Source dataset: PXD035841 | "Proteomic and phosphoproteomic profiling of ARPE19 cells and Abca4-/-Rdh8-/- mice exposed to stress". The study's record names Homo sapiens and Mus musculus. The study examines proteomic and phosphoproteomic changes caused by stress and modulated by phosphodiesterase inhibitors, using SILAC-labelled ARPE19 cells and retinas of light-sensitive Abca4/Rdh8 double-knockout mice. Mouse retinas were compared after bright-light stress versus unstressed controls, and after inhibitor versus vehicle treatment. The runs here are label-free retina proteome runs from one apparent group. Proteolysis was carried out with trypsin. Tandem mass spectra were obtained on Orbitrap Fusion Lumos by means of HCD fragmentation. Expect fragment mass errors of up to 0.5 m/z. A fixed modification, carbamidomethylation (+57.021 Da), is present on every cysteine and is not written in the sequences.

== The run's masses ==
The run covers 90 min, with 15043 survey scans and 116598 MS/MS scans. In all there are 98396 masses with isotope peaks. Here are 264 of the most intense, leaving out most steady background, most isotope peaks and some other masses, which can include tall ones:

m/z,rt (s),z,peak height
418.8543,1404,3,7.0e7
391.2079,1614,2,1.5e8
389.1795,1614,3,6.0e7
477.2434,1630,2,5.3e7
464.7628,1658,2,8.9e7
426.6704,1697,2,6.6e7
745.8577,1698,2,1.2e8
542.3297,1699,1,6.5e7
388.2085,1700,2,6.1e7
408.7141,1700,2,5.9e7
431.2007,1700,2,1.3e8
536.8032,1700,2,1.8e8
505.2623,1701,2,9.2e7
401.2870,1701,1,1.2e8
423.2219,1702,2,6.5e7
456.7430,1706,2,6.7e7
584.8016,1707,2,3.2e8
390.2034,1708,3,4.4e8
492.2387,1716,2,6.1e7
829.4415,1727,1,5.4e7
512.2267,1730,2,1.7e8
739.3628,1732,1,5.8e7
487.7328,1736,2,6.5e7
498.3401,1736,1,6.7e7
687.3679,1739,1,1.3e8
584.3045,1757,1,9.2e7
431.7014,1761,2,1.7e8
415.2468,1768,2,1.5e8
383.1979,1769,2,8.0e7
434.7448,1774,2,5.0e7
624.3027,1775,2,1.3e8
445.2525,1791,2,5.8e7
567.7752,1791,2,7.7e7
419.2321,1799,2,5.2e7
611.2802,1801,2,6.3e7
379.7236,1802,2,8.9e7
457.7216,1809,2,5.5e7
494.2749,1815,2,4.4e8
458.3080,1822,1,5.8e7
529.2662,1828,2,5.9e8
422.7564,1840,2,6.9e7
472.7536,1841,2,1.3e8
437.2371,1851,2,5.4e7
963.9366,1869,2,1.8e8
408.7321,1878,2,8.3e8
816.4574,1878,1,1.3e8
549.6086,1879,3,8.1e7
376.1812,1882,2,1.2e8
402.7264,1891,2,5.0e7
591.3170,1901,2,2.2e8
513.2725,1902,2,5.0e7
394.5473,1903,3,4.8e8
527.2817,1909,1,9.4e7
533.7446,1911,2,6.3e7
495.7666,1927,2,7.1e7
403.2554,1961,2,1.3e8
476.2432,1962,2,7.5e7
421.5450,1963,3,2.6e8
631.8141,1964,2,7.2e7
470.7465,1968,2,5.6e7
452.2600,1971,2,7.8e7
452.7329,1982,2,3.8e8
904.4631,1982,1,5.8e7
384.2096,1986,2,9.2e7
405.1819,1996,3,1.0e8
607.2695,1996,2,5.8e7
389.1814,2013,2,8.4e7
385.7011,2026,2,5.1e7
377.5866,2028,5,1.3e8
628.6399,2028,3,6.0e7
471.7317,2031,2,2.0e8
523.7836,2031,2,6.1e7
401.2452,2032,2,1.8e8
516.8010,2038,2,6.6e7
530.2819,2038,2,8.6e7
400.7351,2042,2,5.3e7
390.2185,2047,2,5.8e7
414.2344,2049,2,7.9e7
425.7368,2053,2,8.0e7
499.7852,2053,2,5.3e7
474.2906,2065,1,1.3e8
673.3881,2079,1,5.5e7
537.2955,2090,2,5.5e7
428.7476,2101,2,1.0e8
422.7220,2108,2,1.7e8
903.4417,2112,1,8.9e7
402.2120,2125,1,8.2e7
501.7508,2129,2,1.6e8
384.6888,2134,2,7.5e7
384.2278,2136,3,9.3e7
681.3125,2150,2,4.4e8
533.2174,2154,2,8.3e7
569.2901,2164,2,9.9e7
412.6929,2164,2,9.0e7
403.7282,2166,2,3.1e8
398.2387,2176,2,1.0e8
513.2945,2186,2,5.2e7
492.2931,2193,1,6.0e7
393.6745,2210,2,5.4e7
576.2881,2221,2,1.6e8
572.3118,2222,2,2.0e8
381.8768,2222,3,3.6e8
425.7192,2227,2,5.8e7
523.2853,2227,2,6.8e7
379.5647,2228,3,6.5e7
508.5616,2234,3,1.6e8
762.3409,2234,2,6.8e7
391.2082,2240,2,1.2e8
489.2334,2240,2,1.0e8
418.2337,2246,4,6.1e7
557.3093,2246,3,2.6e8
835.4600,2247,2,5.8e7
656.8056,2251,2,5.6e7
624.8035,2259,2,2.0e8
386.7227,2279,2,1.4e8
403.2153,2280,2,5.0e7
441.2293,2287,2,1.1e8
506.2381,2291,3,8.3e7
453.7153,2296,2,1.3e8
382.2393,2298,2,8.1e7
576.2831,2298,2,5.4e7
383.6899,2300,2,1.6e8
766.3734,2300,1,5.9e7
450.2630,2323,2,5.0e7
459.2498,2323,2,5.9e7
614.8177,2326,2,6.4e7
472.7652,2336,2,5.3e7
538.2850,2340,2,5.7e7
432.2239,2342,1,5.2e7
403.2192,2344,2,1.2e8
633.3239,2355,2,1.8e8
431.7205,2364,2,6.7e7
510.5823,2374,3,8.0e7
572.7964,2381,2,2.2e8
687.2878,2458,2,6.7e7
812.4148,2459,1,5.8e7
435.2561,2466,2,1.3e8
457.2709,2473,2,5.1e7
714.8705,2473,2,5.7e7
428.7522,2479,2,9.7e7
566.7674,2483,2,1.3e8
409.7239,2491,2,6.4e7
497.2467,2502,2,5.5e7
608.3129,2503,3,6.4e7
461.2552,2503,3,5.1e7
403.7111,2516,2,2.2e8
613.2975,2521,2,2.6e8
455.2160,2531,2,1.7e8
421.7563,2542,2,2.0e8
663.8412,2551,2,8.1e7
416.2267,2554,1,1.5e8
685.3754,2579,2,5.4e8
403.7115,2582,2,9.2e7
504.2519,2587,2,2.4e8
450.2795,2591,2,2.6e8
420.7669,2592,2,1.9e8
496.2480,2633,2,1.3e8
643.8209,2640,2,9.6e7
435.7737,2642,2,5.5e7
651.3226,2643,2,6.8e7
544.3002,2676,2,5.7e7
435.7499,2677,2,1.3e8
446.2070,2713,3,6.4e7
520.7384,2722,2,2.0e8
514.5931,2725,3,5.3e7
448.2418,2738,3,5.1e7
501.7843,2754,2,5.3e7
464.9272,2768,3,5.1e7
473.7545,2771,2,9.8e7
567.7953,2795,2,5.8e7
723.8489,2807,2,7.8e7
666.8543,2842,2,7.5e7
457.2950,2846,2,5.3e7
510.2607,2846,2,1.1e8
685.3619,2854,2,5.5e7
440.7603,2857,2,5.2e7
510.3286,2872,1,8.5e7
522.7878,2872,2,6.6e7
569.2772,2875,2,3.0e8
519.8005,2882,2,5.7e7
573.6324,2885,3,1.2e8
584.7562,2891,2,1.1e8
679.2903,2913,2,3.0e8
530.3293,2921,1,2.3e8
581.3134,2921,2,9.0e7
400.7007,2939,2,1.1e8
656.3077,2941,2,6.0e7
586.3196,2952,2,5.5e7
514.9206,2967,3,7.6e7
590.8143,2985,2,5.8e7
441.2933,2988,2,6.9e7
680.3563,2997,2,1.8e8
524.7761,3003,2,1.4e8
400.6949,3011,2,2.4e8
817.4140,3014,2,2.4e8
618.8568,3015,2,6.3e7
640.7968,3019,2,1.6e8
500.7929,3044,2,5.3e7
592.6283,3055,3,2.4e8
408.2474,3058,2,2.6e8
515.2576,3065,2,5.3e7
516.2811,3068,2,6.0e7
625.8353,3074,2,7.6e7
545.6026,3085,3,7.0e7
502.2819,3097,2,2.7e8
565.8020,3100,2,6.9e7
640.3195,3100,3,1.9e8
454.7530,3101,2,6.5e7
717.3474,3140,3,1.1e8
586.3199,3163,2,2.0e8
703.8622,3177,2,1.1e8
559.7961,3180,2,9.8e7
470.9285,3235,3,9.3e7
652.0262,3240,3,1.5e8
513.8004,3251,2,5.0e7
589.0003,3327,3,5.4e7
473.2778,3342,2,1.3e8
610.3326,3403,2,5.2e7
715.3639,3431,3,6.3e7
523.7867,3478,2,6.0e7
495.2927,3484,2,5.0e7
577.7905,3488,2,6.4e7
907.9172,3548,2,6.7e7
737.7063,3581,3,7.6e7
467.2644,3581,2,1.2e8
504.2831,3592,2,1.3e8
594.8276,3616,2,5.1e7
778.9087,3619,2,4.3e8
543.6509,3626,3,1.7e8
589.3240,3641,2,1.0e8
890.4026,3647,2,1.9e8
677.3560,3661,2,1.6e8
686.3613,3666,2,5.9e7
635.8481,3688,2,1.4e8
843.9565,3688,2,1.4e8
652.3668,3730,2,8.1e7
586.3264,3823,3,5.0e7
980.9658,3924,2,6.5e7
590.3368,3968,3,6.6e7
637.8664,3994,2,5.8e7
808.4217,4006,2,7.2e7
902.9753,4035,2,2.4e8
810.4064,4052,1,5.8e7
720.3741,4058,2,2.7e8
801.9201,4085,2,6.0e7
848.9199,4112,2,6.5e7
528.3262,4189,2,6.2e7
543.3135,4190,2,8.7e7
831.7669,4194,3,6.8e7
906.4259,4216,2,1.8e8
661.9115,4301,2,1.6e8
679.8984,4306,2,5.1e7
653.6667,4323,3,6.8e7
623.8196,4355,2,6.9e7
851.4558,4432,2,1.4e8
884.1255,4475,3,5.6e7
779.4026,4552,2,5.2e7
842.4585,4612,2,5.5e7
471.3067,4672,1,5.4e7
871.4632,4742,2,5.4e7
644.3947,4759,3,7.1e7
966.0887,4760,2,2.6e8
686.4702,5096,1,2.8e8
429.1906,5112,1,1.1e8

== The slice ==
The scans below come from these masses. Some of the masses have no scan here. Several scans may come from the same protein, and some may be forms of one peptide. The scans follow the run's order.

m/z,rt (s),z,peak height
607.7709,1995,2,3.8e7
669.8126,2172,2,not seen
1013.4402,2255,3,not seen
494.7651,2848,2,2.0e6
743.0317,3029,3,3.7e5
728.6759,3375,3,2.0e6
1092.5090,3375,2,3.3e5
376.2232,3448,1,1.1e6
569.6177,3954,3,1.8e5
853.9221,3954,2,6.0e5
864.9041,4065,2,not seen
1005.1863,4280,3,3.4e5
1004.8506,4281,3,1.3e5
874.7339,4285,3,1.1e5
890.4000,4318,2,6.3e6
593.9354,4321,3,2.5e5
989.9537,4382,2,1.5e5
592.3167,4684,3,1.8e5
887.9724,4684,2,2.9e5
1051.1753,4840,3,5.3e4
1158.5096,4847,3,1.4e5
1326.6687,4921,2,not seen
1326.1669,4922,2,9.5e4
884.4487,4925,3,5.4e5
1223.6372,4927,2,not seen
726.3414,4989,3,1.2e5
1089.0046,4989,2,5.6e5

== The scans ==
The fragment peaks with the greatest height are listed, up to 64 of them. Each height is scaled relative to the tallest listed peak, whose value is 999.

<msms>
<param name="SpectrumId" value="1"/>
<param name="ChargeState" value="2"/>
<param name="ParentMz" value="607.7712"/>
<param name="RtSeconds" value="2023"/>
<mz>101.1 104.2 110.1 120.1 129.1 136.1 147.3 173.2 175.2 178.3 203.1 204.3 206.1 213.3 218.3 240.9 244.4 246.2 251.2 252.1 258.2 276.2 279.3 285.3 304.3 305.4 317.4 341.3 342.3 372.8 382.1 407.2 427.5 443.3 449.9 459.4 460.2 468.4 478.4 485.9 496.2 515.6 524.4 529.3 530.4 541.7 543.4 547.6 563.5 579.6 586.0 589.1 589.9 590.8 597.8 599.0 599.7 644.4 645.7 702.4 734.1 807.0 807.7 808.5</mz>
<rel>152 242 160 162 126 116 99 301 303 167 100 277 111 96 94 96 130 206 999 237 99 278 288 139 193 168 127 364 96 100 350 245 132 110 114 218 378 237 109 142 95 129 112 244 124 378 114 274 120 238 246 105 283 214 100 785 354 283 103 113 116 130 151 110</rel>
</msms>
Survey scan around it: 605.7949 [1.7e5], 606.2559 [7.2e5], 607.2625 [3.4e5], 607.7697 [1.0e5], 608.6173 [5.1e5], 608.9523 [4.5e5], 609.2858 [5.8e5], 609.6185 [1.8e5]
Annotation: none made
Match: unidentified

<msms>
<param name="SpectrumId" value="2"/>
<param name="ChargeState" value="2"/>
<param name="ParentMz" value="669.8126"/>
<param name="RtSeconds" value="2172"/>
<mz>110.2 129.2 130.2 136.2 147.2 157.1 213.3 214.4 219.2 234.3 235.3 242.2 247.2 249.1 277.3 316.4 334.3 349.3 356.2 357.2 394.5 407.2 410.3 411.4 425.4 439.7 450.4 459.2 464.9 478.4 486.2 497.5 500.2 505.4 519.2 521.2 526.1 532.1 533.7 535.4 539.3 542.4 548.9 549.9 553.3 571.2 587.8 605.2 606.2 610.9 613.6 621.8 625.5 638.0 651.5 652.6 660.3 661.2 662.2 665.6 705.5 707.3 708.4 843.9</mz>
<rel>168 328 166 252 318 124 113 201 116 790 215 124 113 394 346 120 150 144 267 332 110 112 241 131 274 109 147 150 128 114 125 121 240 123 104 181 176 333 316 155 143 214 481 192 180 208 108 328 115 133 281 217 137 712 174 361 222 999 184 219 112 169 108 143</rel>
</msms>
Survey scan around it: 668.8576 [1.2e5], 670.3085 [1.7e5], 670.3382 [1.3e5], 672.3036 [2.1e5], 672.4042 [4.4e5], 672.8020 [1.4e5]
Annotation: 147.2 (y1 +K), 234.3 (y2 +S), 349.3 (y3 +D), 450.4 (y4 +T), 707.3 (y6 +WA), 532.1 (y9 2+ +AM(+15.99)H), 613.6 (y10 2+ +Y), 277.3 (b2 +IY), 129.2 (y1-H2O), 249.1 (a2), 661.2 (p-H2O 2+), 110.2 (immonium H), 136.2 (immonium Y)
Match: IYAM(+15.99)HWATDSK
Estimated probability: 99%

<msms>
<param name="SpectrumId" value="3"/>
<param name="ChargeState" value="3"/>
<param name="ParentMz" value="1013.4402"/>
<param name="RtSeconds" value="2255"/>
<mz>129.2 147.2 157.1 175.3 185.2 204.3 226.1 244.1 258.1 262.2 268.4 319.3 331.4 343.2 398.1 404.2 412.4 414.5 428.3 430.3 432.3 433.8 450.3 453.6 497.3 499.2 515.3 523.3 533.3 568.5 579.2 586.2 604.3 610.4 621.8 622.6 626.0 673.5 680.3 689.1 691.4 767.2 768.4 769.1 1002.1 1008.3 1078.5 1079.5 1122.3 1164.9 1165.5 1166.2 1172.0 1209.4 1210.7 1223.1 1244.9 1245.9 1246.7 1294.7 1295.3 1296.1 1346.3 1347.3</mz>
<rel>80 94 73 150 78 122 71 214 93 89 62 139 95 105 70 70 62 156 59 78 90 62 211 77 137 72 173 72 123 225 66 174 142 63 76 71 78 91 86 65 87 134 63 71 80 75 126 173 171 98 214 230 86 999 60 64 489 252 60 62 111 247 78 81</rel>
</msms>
Annotation: 147.2 (y1 +K), 319.3 (y3 +GD), 579.2 (y5 +EM), 680.3 (y6 +T), 1078.5 (y21 2+), 1122.3 (y22 2+ +S), 1165.5 (y23 2+ +S), 1209.4 (y24 2+ +S), 1244.9 (y25 2+ +A), 1008.3 (b21 2+), 129.2 (y1-H2O), 157.1 (b2-H2O), 533.3 (b6-H2O), 604.3 (b7-H2O), 691.4 (b8-H2O), 523.3 (a6), 175.3 (b2 or b4 2+), 244.1 (b3-H2O or y2-H2O), 262.2 (y2 or b3), 432.3 (y4-H2O or b5-H2O), 450.3 (y4 or b5), 1295.3 (y26 2+ or b27 2+)
Match: SSSSTTASSSPSTVVHSAHSEAADSTEMGDK
Estimated probability: 99%

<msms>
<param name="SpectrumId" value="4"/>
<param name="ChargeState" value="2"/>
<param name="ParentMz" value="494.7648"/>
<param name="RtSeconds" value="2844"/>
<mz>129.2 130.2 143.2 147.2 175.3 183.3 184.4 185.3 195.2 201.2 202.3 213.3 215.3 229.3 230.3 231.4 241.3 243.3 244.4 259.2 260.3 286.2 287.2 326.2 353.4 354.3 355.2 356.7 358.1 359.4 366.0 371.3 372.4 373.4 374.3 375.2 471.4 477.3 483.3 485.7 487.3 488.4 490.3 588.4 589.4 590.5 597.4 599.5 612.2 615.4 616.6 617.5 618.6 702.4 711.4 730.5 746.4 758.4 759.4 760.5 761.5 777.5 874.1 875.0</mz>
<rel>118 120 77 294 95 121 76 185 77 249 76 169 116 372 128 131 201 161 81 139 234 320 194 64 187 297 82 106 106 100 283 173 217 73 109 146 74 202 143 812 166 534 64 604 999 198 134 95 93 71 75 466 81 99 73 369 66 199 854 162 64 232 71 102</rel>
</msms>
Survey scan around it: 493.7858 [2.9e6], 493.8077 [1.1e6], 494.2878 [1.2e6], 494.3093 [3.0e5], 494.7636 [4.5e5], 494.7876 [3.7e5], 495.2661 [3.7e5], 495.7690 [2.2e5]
Annotation: 147.2 (y1 +K), 260.3 (y2 +I), 359.4 (y3 +V), 488.4 (y4 +E), 617.5 (y5 +E), 730.5 (y6 +L), 366.0 (y6 2+), 259.2 (b2 +EE), 372.4 (b3 +L), 129.2 (y1-H2O), 130.2 (y1-NH3), 243.3 (y2-NH3), 471.4 (y4-NH3), 241.3 (b2-H2O), 354.3 (b3-H2O), 483.3 (b4-H2O), 711.4 (b6-H2O), 485.7 (p-H2O 2+), 355.2 (b3-H2O iso1), 373.4 (b3 iso1), 618.6 (y5 iso1)
Match: EELEEVIK
Estimated probability: 95%

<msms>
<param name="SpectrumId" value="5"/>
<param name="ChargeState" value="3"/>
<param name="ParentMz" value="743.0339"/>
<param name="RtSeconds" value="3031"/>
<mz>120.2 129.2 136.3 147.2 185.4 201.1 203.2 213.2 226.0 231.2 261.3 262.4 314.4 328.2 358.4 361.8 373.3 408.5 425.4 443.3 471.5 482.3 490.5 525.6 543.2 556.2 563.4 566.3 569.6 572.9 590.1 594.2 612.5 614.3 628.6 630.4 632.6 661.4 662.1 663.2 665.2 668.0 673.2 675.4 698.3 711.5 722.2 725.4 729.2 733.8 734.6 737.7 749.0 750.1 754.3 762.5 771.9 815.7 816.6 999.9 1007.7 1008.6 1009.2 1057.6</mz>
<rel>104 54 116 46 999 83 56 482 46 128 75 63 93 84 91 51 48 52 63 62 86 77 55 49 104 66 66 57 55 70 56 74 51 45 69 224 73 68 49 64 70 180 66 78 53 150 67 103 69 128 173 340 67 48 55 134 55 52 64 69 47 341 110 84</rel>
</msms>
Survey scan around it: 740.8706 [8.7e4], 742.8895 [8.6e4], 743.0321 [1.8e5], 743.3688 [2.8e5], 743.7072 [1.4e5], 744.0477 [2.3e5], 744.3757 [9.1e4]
Annotation: 147.2 (y1 +K), 261.3 (y2 +N), 543.2 (y5 +GPQ), 630.4 (y6 +S), 816.6 (y8 +GE), 614.3 (y11 2+ +TFY), 663.2 (y12 2+ +P), 711.5 (y13 2+ +P), 1057.6 (y19 2+), 213.2 (b2 +IV), 328.2 (b3 +D), 129.2 (y1-H2O), 185.4 (a2), 120.2 (immonium F), 136.3 (immonium Y)
Match: IVDLNNHPPTFYGESGPQNK
Estimated probability: 99%

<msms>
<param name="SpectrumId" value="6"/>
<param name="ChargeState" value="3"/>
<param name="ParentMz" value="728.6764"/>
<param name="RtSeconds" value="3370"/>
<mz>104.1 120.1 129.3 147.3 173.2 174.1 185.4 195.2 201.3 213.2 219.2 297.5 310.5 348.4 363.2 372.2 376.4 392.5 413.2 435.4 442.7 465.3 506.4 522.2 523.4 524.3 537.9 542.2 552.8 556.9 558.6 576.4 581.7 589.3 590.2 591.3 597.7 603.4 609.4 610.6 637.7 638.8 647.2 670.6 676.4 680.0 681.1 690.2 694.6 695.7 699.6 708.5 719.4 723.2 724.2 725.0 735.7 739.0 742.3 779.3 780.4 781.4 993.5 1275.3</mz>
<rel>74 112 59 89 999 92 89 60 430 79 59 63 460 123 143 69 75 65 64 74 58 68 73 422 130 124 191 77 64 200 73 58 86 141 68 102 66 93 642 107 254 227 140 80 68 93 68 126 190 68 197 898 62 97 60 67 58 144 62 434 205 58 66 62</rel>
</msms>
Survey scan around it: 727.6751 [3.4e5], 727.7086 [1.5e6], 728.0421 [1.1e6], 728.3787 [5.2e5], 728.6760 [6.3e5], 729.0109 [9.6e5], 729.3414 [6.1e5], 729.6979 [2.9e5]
Annotation: 147.3 (y1 +K), 310.5 (y2 +Y), 213.2 (y3 2+ +D), 522.2 (y4 +P), 609.4 (y5 +S), 708.5 (y6 +V), 779.3 (y7 +A), 201.3 (b2 +TV), 348.4 (b3 +F), 742.3 (b7), 537.9 (b10 2+ +GDC), 603.4 (b11 2+ +M), 647.2 (b12 2+ +S), 739.0 (b14 2+ +LA), 129.3 (y1-H2O), 591.3 (y5-H2O), 694.6 (b13-H2O 2+), 173.2 (a2), 723.2 (p-H2O 3+), 104.1 (immonium M), 120.1 (immonium F), 780.4 (y7 iso1)
Match: TVFVGHTGDCMSLAVSPDYK
Estimated probability: 99%

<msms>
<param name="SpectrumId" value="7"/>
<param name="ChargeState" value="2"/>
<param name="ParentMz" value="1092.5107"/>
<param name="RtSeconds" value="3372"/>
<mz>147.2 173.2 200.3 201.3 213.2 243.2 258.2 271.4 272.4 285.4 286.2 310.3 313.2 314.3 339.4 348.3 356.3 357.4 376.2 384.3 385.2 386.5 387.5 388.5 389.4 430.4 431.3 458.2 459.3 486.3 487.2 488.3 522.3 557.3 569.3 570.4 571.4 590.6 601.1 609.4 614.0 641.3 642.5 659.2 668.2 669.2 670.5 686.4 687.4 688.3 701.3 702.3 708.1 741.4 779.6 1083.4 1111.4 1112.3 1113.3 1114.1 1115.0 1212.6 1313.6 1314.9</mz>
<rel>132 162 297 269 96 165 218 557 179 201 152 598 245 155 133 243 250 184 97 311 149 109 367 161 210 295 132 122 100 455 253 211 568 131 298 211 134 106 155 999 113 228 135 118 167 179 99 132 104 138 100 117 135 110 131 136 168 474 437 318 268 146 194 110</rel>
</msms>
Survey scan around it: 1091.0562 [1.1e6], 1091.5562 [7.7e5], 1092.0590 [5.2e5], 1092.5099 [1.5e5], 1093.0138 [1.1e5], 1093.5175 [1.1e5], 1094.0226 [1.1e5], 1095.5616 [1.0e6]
Same neutral mass as scan 6, at another charge and at about the same time. Recurring here: scan 6's b3, y1, y2, y4, y5 and y7.
Annotation: 147.2 (y1 +K), 310.3 (y2 +Y), 522.3 (y4 +PD), 609.4 (y5 +S), 779.6 (y7 +AV), 348.3 (b3 +TVF), 641.3 (b6 +VGH), 486.3 (b5-H2O), 173.2 (a2), 1083.4 (p-H2O 2+)
Match: TVFVGHTGDCMSLAVSPDYK
Estimated probability: 90%

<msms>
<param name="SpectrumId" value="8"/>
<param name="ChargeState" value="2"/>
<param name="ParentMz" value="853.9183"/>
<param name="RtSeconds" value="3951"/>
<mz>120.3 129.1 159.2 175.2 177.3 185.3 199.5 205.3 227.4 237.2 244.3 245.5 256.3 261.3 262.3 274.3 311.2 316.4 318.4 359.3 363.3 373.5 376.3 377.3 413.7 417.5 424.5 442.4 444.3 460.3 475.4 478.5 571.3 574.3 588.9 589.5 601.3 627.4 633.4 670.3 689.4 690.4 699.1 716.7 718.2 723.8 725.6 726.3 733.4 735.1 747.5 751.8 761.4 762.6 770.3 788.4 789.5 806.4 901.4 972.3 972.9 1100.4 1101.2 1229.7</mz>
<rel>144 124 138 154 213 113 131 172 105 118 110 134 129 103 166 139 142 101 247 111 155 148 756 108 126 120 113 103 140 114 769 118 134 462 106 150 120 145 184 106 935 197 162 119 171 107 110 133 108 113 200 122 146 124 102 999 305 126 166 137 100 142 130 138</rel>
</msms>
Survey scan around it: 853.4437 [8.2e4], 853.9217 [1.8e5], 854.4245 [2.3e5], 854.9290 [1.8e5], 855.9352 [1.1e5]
Annotation: 175.2 (y1 +R), 376.3 (y3 +SN), 475.4 (y4 +V), 574.3 (y5 +V), 689.4 (y6 +D), 788.4 (y7 +V), 1229.7 (y11), 205.3 (b2 +GF), 262.3 (b3 +G), 363.3 (b4 +T), 806.4 (b8), 359.3 (y3-NH3), 460.3 (b5-H2O), 177.3 (a2), 901.4 (b9-H2O or y8), 120.3 (immonium F), 377.3 (y3 iso1), 690.4 (y6 iso1), 789.5 (y7 iso1)
Match: GFGTDEQAIVDVVSNR
Estimated probability: 99%

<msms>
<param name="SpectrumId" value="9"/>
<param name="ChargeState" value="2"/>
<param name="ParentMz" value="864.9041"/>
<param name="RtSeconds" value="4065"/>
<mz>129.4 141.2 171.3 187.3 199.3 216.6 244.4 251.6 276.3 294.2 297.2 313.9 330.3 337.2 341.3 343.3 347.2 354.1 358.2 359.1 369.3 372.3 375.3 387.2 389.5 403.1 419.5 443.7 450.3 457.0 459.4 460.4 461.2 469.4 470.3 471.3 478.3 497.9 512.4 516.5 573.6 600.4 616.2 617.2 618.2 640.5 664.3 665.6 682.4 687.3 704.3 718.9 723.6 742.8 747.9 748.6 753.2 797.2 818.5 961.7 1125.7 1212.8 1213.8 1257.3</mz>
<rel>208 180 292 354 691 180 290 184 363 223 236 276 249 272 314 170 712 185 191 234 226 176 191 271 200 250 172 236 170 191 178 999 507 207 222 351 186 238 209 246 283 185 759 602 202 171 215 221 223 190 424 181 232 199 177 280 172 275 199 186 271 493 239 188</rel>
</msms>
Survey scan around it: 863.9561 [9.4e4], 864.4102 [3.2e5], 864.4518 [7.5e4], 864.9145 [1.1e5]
Annotation: 276.3 (y2 +TR), 347.2 (y3 +A), 460.4 (y4 +L), 573.6 (y5 +I), 704.3 (y6 +M), 818.5 (y7 +N), 1125.7 (y9 +CF), 1212.8 (y10 +S), 171.3 (b2 +LG), 387.2 (b4 +TD), 516.5 (b5 +E), 330.3 (y3-NH3), 369.3 (b4-H2O), 244.4 (a3), 1213.8 (y10 iso1)
Match: LGTDESCFNMILATR as its M+1 isotope
Estimated probability: 85%

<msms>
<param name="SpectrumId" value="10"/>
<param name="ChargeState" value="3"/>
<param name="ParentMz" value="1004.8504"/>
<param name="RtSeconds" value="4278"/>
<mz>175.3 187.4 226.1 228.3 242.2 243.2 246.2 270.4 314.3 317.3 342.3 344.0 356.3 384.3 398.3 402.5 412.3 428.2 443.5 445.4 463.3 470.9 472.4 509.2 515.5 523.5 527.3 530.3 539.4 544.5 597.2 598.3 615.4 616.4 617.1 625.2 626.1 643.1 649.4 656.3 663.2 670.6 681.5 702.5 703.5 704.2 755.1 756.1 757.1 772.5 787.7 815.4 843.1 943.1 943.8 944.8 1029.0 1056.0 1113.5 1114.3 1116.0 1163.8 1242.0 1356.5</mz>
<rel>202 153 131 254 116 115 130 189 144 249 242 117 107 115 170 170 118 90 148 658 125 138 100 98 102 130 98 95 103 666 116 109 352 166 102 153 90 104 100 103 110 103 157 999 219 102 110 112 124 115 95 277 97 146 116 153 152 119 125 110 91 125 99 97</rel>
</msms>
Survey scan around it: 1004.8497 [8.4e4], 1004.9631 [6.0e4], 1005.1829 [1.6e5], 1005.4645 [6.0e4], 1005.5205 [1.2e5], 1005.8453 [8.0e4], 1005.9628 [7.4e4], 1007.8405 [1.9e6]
Annotation: 175.3 (y1 +R), 246.2 (y2 +A), 317.3 (y3 +A), 445.4 (y4 +Q), 544.5 (y5 +V), 615.4 (y6 +A), 702.5 (y7 +S), 472.4 (y9 2+ +QL), 1029.0 (y20 2+), 228.3 (b2 +VQ), 342.3 (b3 +N), 443.5 (b4 +T), 530.3 (b5 +S), 772.5 (b7 +LE), 314.3 (a3), 616.4 (y6 iso1), 703.5 (y7 iso1)
Match: VQNTSLEAIVQNASSDNQGIQLSAVQAAR
Estimated probability: 99%

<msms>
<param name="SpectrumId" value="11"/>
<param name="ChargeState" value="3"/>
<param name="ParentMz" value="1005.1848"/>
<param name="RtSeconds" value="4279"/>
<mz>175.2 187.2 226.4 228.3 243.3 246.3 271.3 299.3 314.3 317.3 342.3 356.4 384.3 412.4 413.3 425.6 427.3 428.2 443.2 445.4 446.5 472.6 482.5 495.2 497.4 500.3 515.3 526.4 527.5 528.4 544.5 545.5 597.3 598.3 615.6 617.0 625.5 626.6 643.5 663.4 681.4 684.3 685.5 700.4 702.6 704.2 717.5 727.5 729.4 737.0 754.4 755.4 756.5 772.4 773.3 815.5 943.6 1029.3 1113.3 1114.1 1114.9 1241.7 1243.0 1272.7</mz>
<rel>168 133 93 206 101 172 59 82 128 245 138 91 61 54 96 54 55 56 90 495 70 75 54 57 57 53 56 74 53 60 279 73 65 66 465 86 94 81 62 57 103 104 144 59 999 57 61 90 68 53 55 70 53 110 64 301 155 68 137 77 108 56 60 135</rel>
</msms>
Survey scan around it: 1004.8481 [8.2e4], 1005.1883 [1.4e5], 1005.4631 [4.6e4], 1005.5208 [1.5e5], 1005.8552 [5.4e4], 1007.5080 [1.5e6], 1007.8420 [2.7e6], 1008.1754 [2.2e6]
Annotation: 175.2 (y1 +R), 246.3 (y2 +A), 317.3 (y3 +A), 445.4 (y4 +Q), 544.5 (y5 +V), 615.6 (y6 +A), 702.6 (y7 +S), 815.5 (y8 +L), 943.6 (y9 +Q), 1241.7 (y12 +QGI), 1029.3 (y20 2+), 228.3 (b2 +VQ), 342.3 (b3 +N), 443.2 (b4 +T), 643.5 (b6 +SL), 299.3 (y3-H2O), 427.3 (y4-H2O), 526.4 (y5-H2O), 684.3 (y7-H2O), 625.5 (b6-H2O), 754.4 (b7-H2O), 755.4 (b7-NH3), 314.3 (a3), 772.4 (b7 or b15 2+), 446.5 (y4 iso1), 545.5 (y5 iso1)
Match: VQNTSLEAIVQNASSDNQGIQLSAVQAAR as its M+1 isotope
Estimated probability: 75%

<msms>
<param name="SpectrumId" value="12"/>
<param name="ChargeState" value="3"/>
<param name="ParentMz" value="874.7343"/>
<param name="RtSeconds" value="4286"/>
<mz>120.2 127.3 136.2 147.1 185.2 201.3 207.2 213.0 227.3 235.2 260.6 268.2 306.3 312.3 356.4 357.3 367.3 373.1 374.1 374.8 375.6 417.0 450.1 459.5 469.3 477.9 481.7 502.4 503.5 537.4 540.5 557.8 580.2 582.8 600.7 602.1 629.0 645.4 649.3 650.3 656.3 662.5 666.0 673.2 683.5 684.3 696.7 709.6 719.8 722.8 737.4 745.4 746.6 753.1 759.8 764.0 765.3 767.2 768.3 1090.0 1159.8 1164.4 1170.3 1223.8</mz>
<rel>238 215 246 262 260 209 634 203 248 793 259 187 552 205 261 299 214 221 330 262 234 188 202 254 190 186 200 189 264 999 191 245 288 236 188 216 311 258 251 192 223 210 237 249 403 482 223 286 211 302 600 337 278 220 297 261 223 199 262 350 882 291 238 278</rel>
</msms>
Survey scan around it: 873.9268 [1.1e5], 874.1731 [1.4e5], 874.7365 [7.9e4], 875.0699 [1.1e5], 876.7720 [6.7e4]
Annotation: 147.1 (y1 +K), 374.1 (y3 +NL), 537.4 (y4 +Y), 737.4 (y6 +SI), 235.2 (b2 +AY), 306.3 (b3 +A), 683.5 (b14 2+), 356.4 (y3-H2O), 357.3 (y3-NH3), 207.2 (a2), 120.2 (immonium F), 136.2 (immonium Y)
Match: AYAPSGNFVACGGLDNMCSIYNLK
Estimated probability: 90%

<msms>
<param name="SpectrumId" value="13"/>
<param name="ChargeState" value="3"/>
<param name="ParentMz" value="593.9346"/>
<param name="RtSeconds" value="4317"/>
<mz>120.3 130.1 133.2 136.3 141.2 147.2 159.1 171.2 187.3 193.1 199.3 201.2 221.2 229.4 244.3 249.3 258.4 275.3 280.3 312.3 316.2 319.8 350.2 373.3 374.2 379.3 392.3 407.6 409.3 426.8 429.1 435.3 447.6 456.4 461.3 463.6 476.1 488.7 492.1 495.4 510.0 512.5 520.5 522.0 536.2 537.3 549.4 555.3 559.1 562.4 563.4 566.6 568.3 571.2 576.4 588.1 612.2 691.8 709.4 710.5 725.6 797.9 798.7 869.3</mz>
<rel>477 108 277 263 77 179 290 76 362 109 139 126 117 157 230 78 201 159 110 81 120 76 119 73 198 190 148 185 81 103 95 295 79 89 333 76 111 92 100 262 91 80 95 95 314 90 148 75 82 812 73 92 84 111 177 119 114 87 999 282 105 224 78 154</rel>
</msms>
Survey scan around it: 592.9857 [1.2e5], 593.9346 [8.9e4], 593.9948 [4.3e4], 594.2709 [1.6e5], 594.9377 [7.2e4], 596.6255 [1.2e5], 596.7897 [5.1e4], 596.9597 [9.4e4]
Annotation: 147.2 (y1 +K), 275.3 (y2 +Q), 374.2 (y3 +V), 461.3 (y4 +S), 562.4 (y5 +T), 709.4 (y6 +F), 869.3 (y7 +C), 435.3 (y7 2+), 492.1 (y8 2+ +I), 549.4 (y9 2+ +D), 187.3 (b2 +DA), 244.3 (b3 +G), 456.4 (b8 2+), 159.1 (a2), 536.2 (b5 or b9 2+), 588.1 (p-H2O 3+), 120.3 (immonium F), 136.3 (immonium Y), 563.4 (y5 iso1), 710.5 (y6 iso1)
Match: DAGYEFDICFTSVQK
Estimated probability: 99%

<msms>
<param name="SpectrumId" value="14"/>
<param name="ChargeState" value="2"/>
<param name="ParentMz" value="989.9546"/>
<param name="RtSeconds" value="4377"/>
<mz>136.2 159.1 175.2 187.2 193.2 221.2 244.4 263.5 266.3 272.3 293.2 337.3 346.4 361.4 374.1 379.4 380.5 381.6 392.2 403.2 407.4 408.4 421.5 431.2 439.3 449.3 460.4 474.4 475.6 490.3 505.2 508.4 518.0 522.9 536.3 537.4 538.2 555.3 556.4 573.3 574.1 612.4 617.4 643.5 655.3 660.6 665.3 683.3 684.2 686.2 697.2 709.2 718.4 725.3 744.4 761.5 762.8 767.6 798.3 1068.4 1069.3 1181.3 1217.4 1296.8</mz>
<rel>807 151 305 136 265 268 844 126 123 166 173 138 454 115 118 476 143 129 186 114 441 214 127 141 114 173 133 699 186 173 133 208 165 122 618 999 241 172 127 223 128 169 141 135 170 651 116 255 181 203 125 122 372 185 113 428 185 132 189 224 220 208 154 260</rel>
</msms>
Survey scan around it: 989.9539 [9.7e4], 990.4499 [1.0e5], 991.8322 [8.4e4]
Relative to scan 13, the neutral mass is about 199.11 Da heavier. The peaks in common include that scan's b2 and b3. Shifted by that mass: that scan's y1 to 346.4 (y2 here), y2 to 474.4 (y3 here), y3 to 573.3 (y4 here), y4 to 660.6 (y5 here), y5 to 761.5 (y6 here).
Annotation: 175.2 (y1 +R), 346.4 (y2 +K(+43.01)), 474.4 (y3 +Q), 573.3 (y4 +V), 660.6 (y5 +S), 761.5 (y6 +T), 1068.4 (y8 +CF), 1296.8 (y10 +DI), 187.2 (b2 +DA), 244.4 (b3 +G), 407.4 (b4 +Y), 536.3 (b5 +E), 683.3 (b6 +F), 798.3 (b7 +D), 643.5 (y5-NH3), 744.4 (y6-NH3), 665.3 (b6-H2O), 159.1 (a2), 508.4 (a5), 655.3 (a6), 136.2 (immonium Y), 475.6 (y3 iso1)
Match: DAGYEFDICFTSVQK(+43.01)R
Estimated probability: 90%

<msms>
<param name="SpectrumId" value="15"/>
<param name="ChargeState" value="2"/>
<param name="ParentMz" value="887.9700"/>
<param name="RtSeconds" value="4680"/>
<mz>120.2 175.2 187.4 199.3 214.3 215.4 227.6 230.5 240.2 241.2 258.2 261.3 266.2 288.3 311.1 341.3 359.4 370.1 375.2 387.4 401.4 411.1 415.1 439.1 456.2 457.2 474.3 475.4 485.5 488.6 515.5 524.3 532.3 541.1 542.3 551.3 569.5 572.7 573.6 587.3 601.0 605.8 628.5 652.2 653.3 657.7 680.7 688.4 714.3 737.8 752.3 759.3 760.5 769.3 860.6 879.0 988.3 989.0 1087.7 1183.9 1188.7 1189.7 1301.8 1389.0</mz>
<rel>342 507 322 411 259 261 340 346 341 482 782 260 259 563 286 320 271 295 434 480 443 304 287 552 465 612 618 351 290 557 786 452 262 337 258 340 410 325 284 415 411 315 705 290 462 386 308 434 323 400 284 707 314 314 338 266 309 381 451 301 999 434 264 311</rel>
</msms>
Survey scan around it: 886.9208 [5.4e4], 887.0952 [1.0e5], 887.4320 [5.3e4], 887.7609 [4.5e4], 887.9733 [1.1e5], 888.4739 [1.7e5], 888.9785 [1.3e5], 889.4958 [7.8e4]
Annotation: 175.2 (y1 +R), 288.3 (y2 +L), 401.4 (y3 +I), 515.5 (y4 +N), 628.5 (y5 +I), 860.6 (y7 +TM), 1087.7 (y9 +VQ), 1188.7 (y10 +T), 1301.8 (y11 +I), 1389.0 (y12 +S), 258.2 (b2 +QE), 387.4 (b3 +E), 474.3 (b4 +S), 587.3 (b5 +I), 688.4 (b6 +T), 240.2 (b2-H2O), 241.2 (b2-NH3), 370.1 (b3-NH3), 457.2 (b4-NH3), 359.4 (a3), 879.0 (p-H2O 2+), 1189.7 (y10 iso1)
Match: QEESITVQTMINILR
Estimated probability: 99%

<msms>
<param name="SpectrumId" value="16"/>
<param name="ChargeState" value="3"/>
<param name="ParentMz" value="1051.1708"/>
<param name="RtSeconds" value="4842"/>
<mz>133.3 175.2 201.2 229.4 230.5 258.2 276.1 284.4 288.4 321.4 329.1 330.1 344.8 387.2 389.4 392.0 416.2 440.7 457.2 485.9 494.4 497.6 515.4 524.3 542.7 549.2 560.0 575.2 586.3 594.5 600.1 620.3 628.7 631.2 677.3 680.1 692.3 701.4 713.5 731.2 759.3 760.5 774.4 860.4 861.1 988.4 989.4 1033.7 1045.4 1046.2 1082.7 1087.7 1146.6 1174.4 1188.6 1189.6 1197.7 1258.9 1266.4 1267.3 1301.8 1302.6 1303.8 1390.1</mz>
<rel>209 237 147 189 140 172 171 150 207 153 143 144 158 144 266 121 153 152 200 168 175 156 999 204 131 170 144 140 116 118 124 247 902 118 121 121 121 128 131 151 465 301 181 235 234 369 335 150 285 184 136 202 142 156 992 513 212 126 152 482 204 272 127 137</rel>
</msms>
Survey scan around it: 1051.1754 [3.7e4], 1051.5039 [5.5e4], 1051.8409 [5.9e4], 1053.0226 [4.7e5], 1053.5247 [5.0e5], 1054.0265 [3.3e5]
Relative to scan 15, the neutral mass is about 1376.57 Da heavier. Recurring here: scan 15's y1, y2, y4, y5, y7, y9, y10 and y11.
Annotation: 175.2 (y1 +R), 288.4 (y2 +L), 515.4 (y4 +NI), 628.7 (y5 +I), 860.4 (y7 +TM), 988.4 (y8 +Q), 1087.7 (y9 +V), 1188.6 (y10 +T), 1301.8 (y11 +I), 1174.4 (y20 2+), 1302.6 (y23 2+ +AGQ), 229.4 (b2 +LD), 389.4 (b3 +C), 549.2 (b4 +C), 620.3 (b5 +A), 677.3 (b6 +G), 1082.7 (b19 2+), 1146.6 (b20 2+ +Q), 201.2 (a2 or y3 2+), 759.3 (y6 or y13 2+), 1045.4 (p-H2O 3+), 1189.6 (y10 iso1)
Match: LDCCAGQDSLEKQEESITVQTMINILR
Estimated probability: 99%

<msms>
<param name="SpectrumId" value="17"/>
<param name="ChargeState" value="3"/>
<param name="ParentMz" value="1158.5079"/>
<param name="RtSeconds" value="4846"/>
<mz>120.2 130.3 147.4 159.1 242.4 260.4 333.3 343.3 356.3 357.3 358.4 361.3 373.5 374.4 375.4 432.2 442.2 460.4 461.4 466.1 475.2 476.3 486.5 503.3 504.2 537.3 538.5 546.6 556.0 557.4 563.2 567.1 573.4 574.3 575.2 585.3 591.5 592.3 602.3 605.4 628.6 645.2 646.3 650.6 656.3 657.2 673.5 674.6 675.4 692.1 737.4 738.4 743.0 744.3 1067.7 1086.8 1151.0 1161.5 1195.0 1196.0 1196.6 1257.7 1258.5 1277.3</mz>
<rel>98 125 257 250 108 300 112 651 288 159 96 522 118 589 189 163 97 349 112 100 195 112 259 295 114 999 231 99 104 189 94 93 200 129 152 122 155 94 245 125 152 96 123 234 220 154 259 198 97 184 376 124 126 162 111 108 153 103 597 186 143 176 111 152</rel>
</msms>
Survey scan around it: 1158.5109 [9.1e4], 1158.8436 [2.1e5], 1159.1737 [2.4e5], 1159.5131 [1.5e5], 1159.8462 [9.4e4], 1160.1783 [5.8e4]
Compared with scan 12, this peptide measures about 851.32 Da heavier. Recurring here: scan 12's y1, y3, y4 and y6. Moved by the same mass: that scan's b2 to 1086.8 (b9 here).
Annotation: 147.4 (y1 +K), 260.4 (y2 +L), 374.4 (y3 +N), 537.3 (y4 +Y), 650.6 (y5 +I), 737.4 (y6 +S), 1257.7 (y10), 743.0 (y13 2+ +GGL), 1195.0 (y22 2+), 361.3 (b3 +SSW), 460.4 (b4 +V), 591.5 (b5 +M), 1086.8 (b9), 242.4 (y2-H2O), 356.3 (y3-H2O), 343.3 (b3-H2O), 573.4 (b5-H2O), 333.3 (a3), 120.2 (immonium F), 159.1 (immonium W), 375.4 (y3 iso1), 461.4 (b4 iso1), 538.5 (y4 iso1), 738.4 (y6 iso1), 1258.5 (y10 iso1)
Match: SSWVMTCAYAPSGNFVACGGLDNMCSIYNLK
Estimated probability: 90%

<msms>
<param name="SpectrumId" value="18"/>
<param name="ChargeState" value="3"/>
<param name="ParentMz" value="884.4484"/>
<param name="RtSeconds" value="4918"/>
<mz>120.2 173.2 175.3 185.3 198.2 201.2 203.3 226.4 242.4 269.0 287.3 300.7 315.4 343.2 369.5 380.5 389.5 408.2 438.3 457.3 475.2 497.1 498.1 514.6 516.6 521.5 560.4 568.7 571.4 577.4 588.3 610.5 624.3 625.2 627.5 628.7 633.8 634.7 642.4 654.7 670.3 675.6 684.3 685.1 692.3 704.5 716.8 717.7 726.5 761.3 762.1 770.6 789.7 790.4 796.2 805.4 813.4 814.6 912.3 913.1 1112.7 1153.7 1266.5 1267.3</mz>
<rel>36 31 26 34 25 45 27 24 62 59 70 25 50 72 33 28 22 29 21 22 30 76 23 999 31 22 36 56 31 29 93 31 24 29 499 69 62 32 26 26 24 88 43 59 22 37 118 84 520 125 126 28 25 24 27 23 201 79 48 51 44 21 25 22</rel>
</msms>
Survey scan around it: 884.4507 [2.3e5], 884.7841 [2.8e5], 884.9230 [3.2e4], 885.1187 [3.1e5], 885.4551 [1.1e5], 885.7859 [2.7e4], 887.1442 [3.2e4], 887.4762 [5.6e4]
Annotation: 175.3 (y1 +R), 514.6 (y4 +PQN), 627.5 (y5 +L), 726.5 (y6 +V), 813.4 (y7 +S), 1112.7 (y10 +SIV), 315.4 (b4), 475.2 (b5 +C), 588.3 (b6 +I), 790.4 (b8 +DS), 1153.7 (b11 +ESF), 770.6 (b15 2+), 198.2 (b3-H2O), 675.6 (b13-H2O 2+), 761.3 (b15-H2O 2+), 120.2 (immonium F)
Match: ASGVCIDSESFLTTASIVSVLPQNR
Estimated probability: 99%

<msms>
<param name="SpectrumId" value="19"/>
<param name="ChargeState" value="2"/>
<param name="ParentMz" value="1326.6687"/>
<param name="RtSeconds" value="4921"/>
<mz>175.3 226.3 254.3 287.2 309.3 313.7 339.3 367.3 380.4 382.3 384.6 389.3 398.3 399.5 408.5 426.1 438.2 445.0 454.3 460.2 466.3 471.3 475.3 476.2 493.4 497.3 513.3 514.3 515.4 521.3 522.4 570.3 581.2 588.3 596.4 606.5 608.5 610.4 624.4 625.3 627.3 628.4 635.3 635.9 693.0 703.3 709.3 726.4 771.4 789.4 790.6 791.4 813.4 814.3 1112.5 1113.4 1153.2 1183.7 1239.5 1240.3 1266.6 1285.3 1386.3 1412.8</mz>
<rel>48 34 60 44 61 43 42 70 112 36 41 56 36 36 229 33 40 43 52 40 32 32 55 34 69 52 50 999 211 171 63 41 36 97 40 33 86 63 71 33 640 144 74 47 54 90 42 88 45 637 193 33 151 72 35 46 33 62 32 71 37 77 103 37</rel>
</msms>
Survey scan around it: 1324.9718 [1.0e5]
Annotation: 175.3 (y1 +R), 514.3 (y4 +PQN), 627.3 (y5 +L), 726.4 (y6 +V), 813.4 (y7 +S), 1112.5 (y10 +SIV), 1183.7 (y11 +A), 475.3 (b5), 588.3 (b6 +I), 703.3 (b7 +D), 1266.6 (b12), 497.3 (y4-NH3), 610.4 (y5-NH3), 709.3 (y6-NH3), 570.3 (b6-H2O), 287.2 (a4), 515.4 (y4 iso1), 628.4 (y5 iso1), 814.3 (y7 iso1)
Match: ASGVCIDSESFLTTASIVSVLPQNR as its M+1 isotope
Estimated probability: 80%

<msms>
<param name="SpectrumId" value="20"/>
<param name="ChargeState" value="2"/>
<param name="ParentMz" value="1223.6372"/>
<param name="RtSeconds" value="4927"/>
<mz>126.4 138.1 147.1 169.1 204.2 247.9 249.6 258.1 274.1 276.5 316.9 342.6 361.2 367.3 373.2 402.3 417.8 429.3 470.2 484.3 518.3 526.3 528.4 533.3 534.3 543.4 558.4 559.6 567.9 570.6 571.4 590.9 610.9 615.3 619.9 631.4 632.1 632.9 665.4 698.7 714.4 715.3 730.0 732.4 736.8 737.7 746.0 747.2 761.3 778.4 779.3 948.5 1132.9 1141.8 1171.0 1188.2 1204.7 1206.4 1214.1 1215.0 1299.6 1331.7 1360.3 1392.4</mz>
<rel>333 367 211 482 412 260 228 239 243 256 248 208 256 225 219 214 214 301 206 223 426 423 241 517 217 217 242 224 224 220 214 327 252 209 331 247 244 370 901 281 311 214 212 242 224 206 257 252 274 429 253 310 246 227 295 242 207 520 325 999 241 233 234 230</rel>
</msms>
Annotation: 147.1 (y1 +K), 361.2 (y3 +TI), 533.3 (y5 +GD), 665.4 (b6), 778.4 (b7 +L), 948.5 (b9 +GI), 714.4 (b14 2+), 615.3 (y6-NH3), 761.3 (y7 or b7-NH3), 1214.1 (p-H2O 2+), 1215.0 (p-NH3 2+), 534.3 (y5 iso1), 779.3 (b7 iso1)
Match: GPDEEHLGILGPVIWAEVGDTIK as its M+1 isotope
Estimated probability: 90%
Other contenders: PGDEEHLGILGPVIWAEVGDTIK as its M+1 isotope, probability 10%

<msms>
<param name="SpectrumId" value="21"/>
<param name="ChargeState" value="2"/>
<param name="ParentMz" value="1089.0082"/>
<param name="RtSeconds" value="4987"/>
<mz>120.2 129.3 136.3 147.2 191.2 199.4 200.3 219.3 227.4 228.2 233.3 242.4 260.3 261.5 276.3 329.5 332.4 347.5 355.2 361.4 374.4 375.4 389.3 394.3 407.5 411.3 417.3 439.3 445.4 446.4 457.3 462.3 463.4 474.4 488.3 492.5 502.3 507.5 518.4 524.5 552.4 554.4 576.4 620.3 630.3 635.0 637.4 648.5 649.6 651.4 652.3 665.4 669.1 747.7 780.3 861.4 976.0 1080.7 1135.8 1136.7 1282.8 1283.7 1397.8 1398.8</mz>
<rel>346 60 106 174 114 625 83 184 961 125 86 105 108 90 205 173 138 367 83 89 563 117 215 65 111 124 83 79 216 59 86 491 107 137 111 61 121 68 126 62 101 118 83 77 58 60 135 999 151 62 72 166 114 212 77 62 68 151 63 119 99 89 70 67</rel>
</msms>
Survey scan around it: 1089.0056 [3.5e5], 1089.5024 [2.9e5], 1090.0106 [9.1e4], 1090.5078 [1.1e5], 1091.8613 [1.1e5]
Annotation: 147.2 (y1 +K), 260.3 (y2 +L), 347.5 (y3 +S), 462.3 (y4 +D), 648.5 (y5 +W), 747.7 (y6 +V), 861.4 (y7 +N), 1135.8 (y9 +NC), 1282.8 (y10 +F), 1397.8 (y11 +D), 976.0 (y16 2+), 227.4 (b2 +LL), 374.4 (b3 +F), 445.4 (b4 +A), 502.3 (b5 +G), 665.4 (b6 +Y), 780.3 (b7 +D), 129.3 (y1-H2O), 242.4 (y2-H2O), 329.5 (y3-H2O), 630.3 (y5-H2O), 199.4 (a2), 417.3 (a4), 474.4 (a5), 637.4 (a6), 120.2 (immonium F), 136.3 (immonium Y), 375.4 (b3 iso1), 446.4 (b4 iso1), 463.4 (y4 iso1), 649.6 (y5 iso1), 1283.7 (y10 iso1), 1398.8 (y11 iso1)
Match: LLFAGYDDFNCNVWDSLK
Estimated probability: 99%

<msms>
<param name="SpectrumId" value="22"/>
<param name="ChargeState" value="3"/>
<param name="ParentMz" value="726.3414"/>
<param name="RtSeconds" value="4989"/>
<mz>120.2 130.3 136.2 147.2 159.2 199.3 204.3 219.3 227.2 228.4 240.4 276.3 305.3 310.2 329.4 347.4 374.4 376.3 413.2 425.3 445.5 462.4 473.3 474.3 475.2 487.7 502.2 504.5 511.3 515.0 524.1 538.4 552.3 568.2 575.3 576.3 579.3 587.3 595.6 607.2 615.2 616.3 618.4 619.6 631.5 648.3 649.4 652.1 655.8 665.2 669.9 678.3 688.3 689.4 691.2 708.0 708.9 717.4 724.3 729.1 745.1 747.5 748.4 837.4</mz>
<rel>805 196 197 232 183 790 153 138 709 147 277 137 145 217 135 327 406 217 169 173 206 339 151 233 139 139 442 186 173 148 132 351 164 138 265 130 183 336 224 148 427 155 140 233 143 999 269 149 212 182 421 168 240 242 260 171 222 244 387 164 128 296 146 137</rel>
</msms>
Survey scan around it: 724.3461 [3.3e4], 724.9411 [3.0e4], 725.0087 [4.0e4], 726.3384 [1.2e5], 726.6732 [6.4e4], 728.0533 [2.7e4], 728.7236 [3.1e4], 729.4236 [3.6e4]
The same neutral mass as scan 21, in a different charge state and at about the same time. Shared peaks include scan 21's b2, b3, b5, y1, y3, y4, y5 and y6.
Annotation: 147.2 (y1 +K), 347.4 (y3 +SL), 462.4 (y4 +D), 648.3 (y5 +W), 747.5 (y6 +V), 227.2 (b2 +LL), 374.4 (b3 +F), 502.2 (b5 +AG), 199.3 (a2), 120.2 (immonium F), 136.2 (immonium Y), 159.2 (immonium W), 649.4 (y5 iso1), 748.4 (y6 iso1)
Match: LLFAGYDDFNCNVWDSLK
Estimated probability: 99%

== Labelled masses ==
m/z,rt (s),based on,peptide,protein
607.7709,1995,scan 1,not assigned,-
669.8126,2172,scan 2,IYAM(+15.99)HWATDSK,Gnb3
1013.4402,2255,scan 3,SSSSTTASSSPSTVVHSAHSEAADSTEMGDK,Madd
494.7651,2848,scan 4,EELEEVIK,Psma5 (or a close relative)
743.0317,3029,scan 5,IVDLNNHPPTFYGESGPQNK,Cdhr1
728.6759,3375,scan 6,TVFVGHTGDCMSLAVSPDYK,Gnb3
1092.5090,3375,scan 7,TVFVGHTGDCMSLAVSPDYK,Gnb3
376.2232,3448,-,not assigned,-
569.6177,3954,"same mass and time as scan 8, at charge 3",GFGTDEQAIVDVVSNR,Anxa7
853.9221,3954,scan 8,GFGTDEQAIVDVVSNR,Anxa7
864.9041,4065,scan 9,LGTDESCFNMILATR as its M+1 isotope,Anxa7
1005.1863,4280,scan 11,VQNTSLEAIVQNASSDNQGIQLSAVQAAR as its M+1 isotope (uncertain),"Kpna4, if the peptide is right"
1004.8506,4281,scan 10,VQNTSLEAIVQNASSDNQGIQLSAVQAAR,Kpna4
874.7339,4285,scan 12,AYAPSGNFVACGGLDNMCSIYNLK,Gnb3
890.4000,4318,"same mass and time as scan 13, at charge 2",DAGYEFDICFTSVQK,Pgam1
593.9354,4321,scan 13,DAGYEFDICFTSVQK,Pgam1
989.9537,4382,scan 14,DAGYEFDICFTSVQK(+43.01)R,Pgam1
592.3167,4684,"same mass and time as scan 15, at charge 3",QEESITVQTMINILR,Scrn1
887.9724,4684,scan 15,QEESITVQTMINILR,Scrn1
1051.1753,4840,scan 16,LDCCAGQDSLEKQEESITVQTMINILR,Scrn1
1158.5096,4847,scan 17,SSWVMTCAYAPSGNFVACGGLDNMCSIYNLK,Gnb3
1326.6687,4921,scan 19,ASGVCIDSESFLTTASIVSVLPQNR as its M+1 isotope (uncertain),"Scrn1, if the peptide is right"
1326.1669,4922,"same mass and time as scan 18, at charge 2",ASGVCIDSESFLTTASIVSVLPQNR,Scrn1
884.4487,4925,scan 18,ASGVCIDSESFLTTASIVSVLPQNR,Scrn1
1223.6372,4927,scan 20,GPDEEHLGILGPVIWAEVGDTIK as its M+1 isotope,Cp
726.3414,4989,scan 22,LLFAGYDDFNCNVWDSLK,Gnb3
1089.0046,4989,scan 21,LLFAGYDDFNCNVWDSLK,Gnb3

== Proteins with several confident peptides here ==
- Scans 2, 6, 7, 12, 17, 21 and 22: 5 peptides of Guanine nucleotide-binding protein G(I)/G(S)/G(T) subunit beta-3 (Gnb3, Q61011). These scans cover residues 58-68, 97-127, 178-197 and 284-301 of its 340 residues.
- Scans 8 and 9: 2 peptides of Annexin A7 (Anxa7, Q07076). These scans cover residues 175-190 and 332-346 of its 463 residues.
- Scans 13 and 14: 2 peptides of Phosphoglycerate mutase 1 (Pgam1, Q9DBJ1). These scans cover residues 47-62 of its 254 residues.
- Scans 15, 16 and 18: 3 peptides of Secernin-1 (Scrn1, Q9CZC8). These scans cover residues 233-259 and 262-286 of its 414 residues. Scan 19 may belong here too.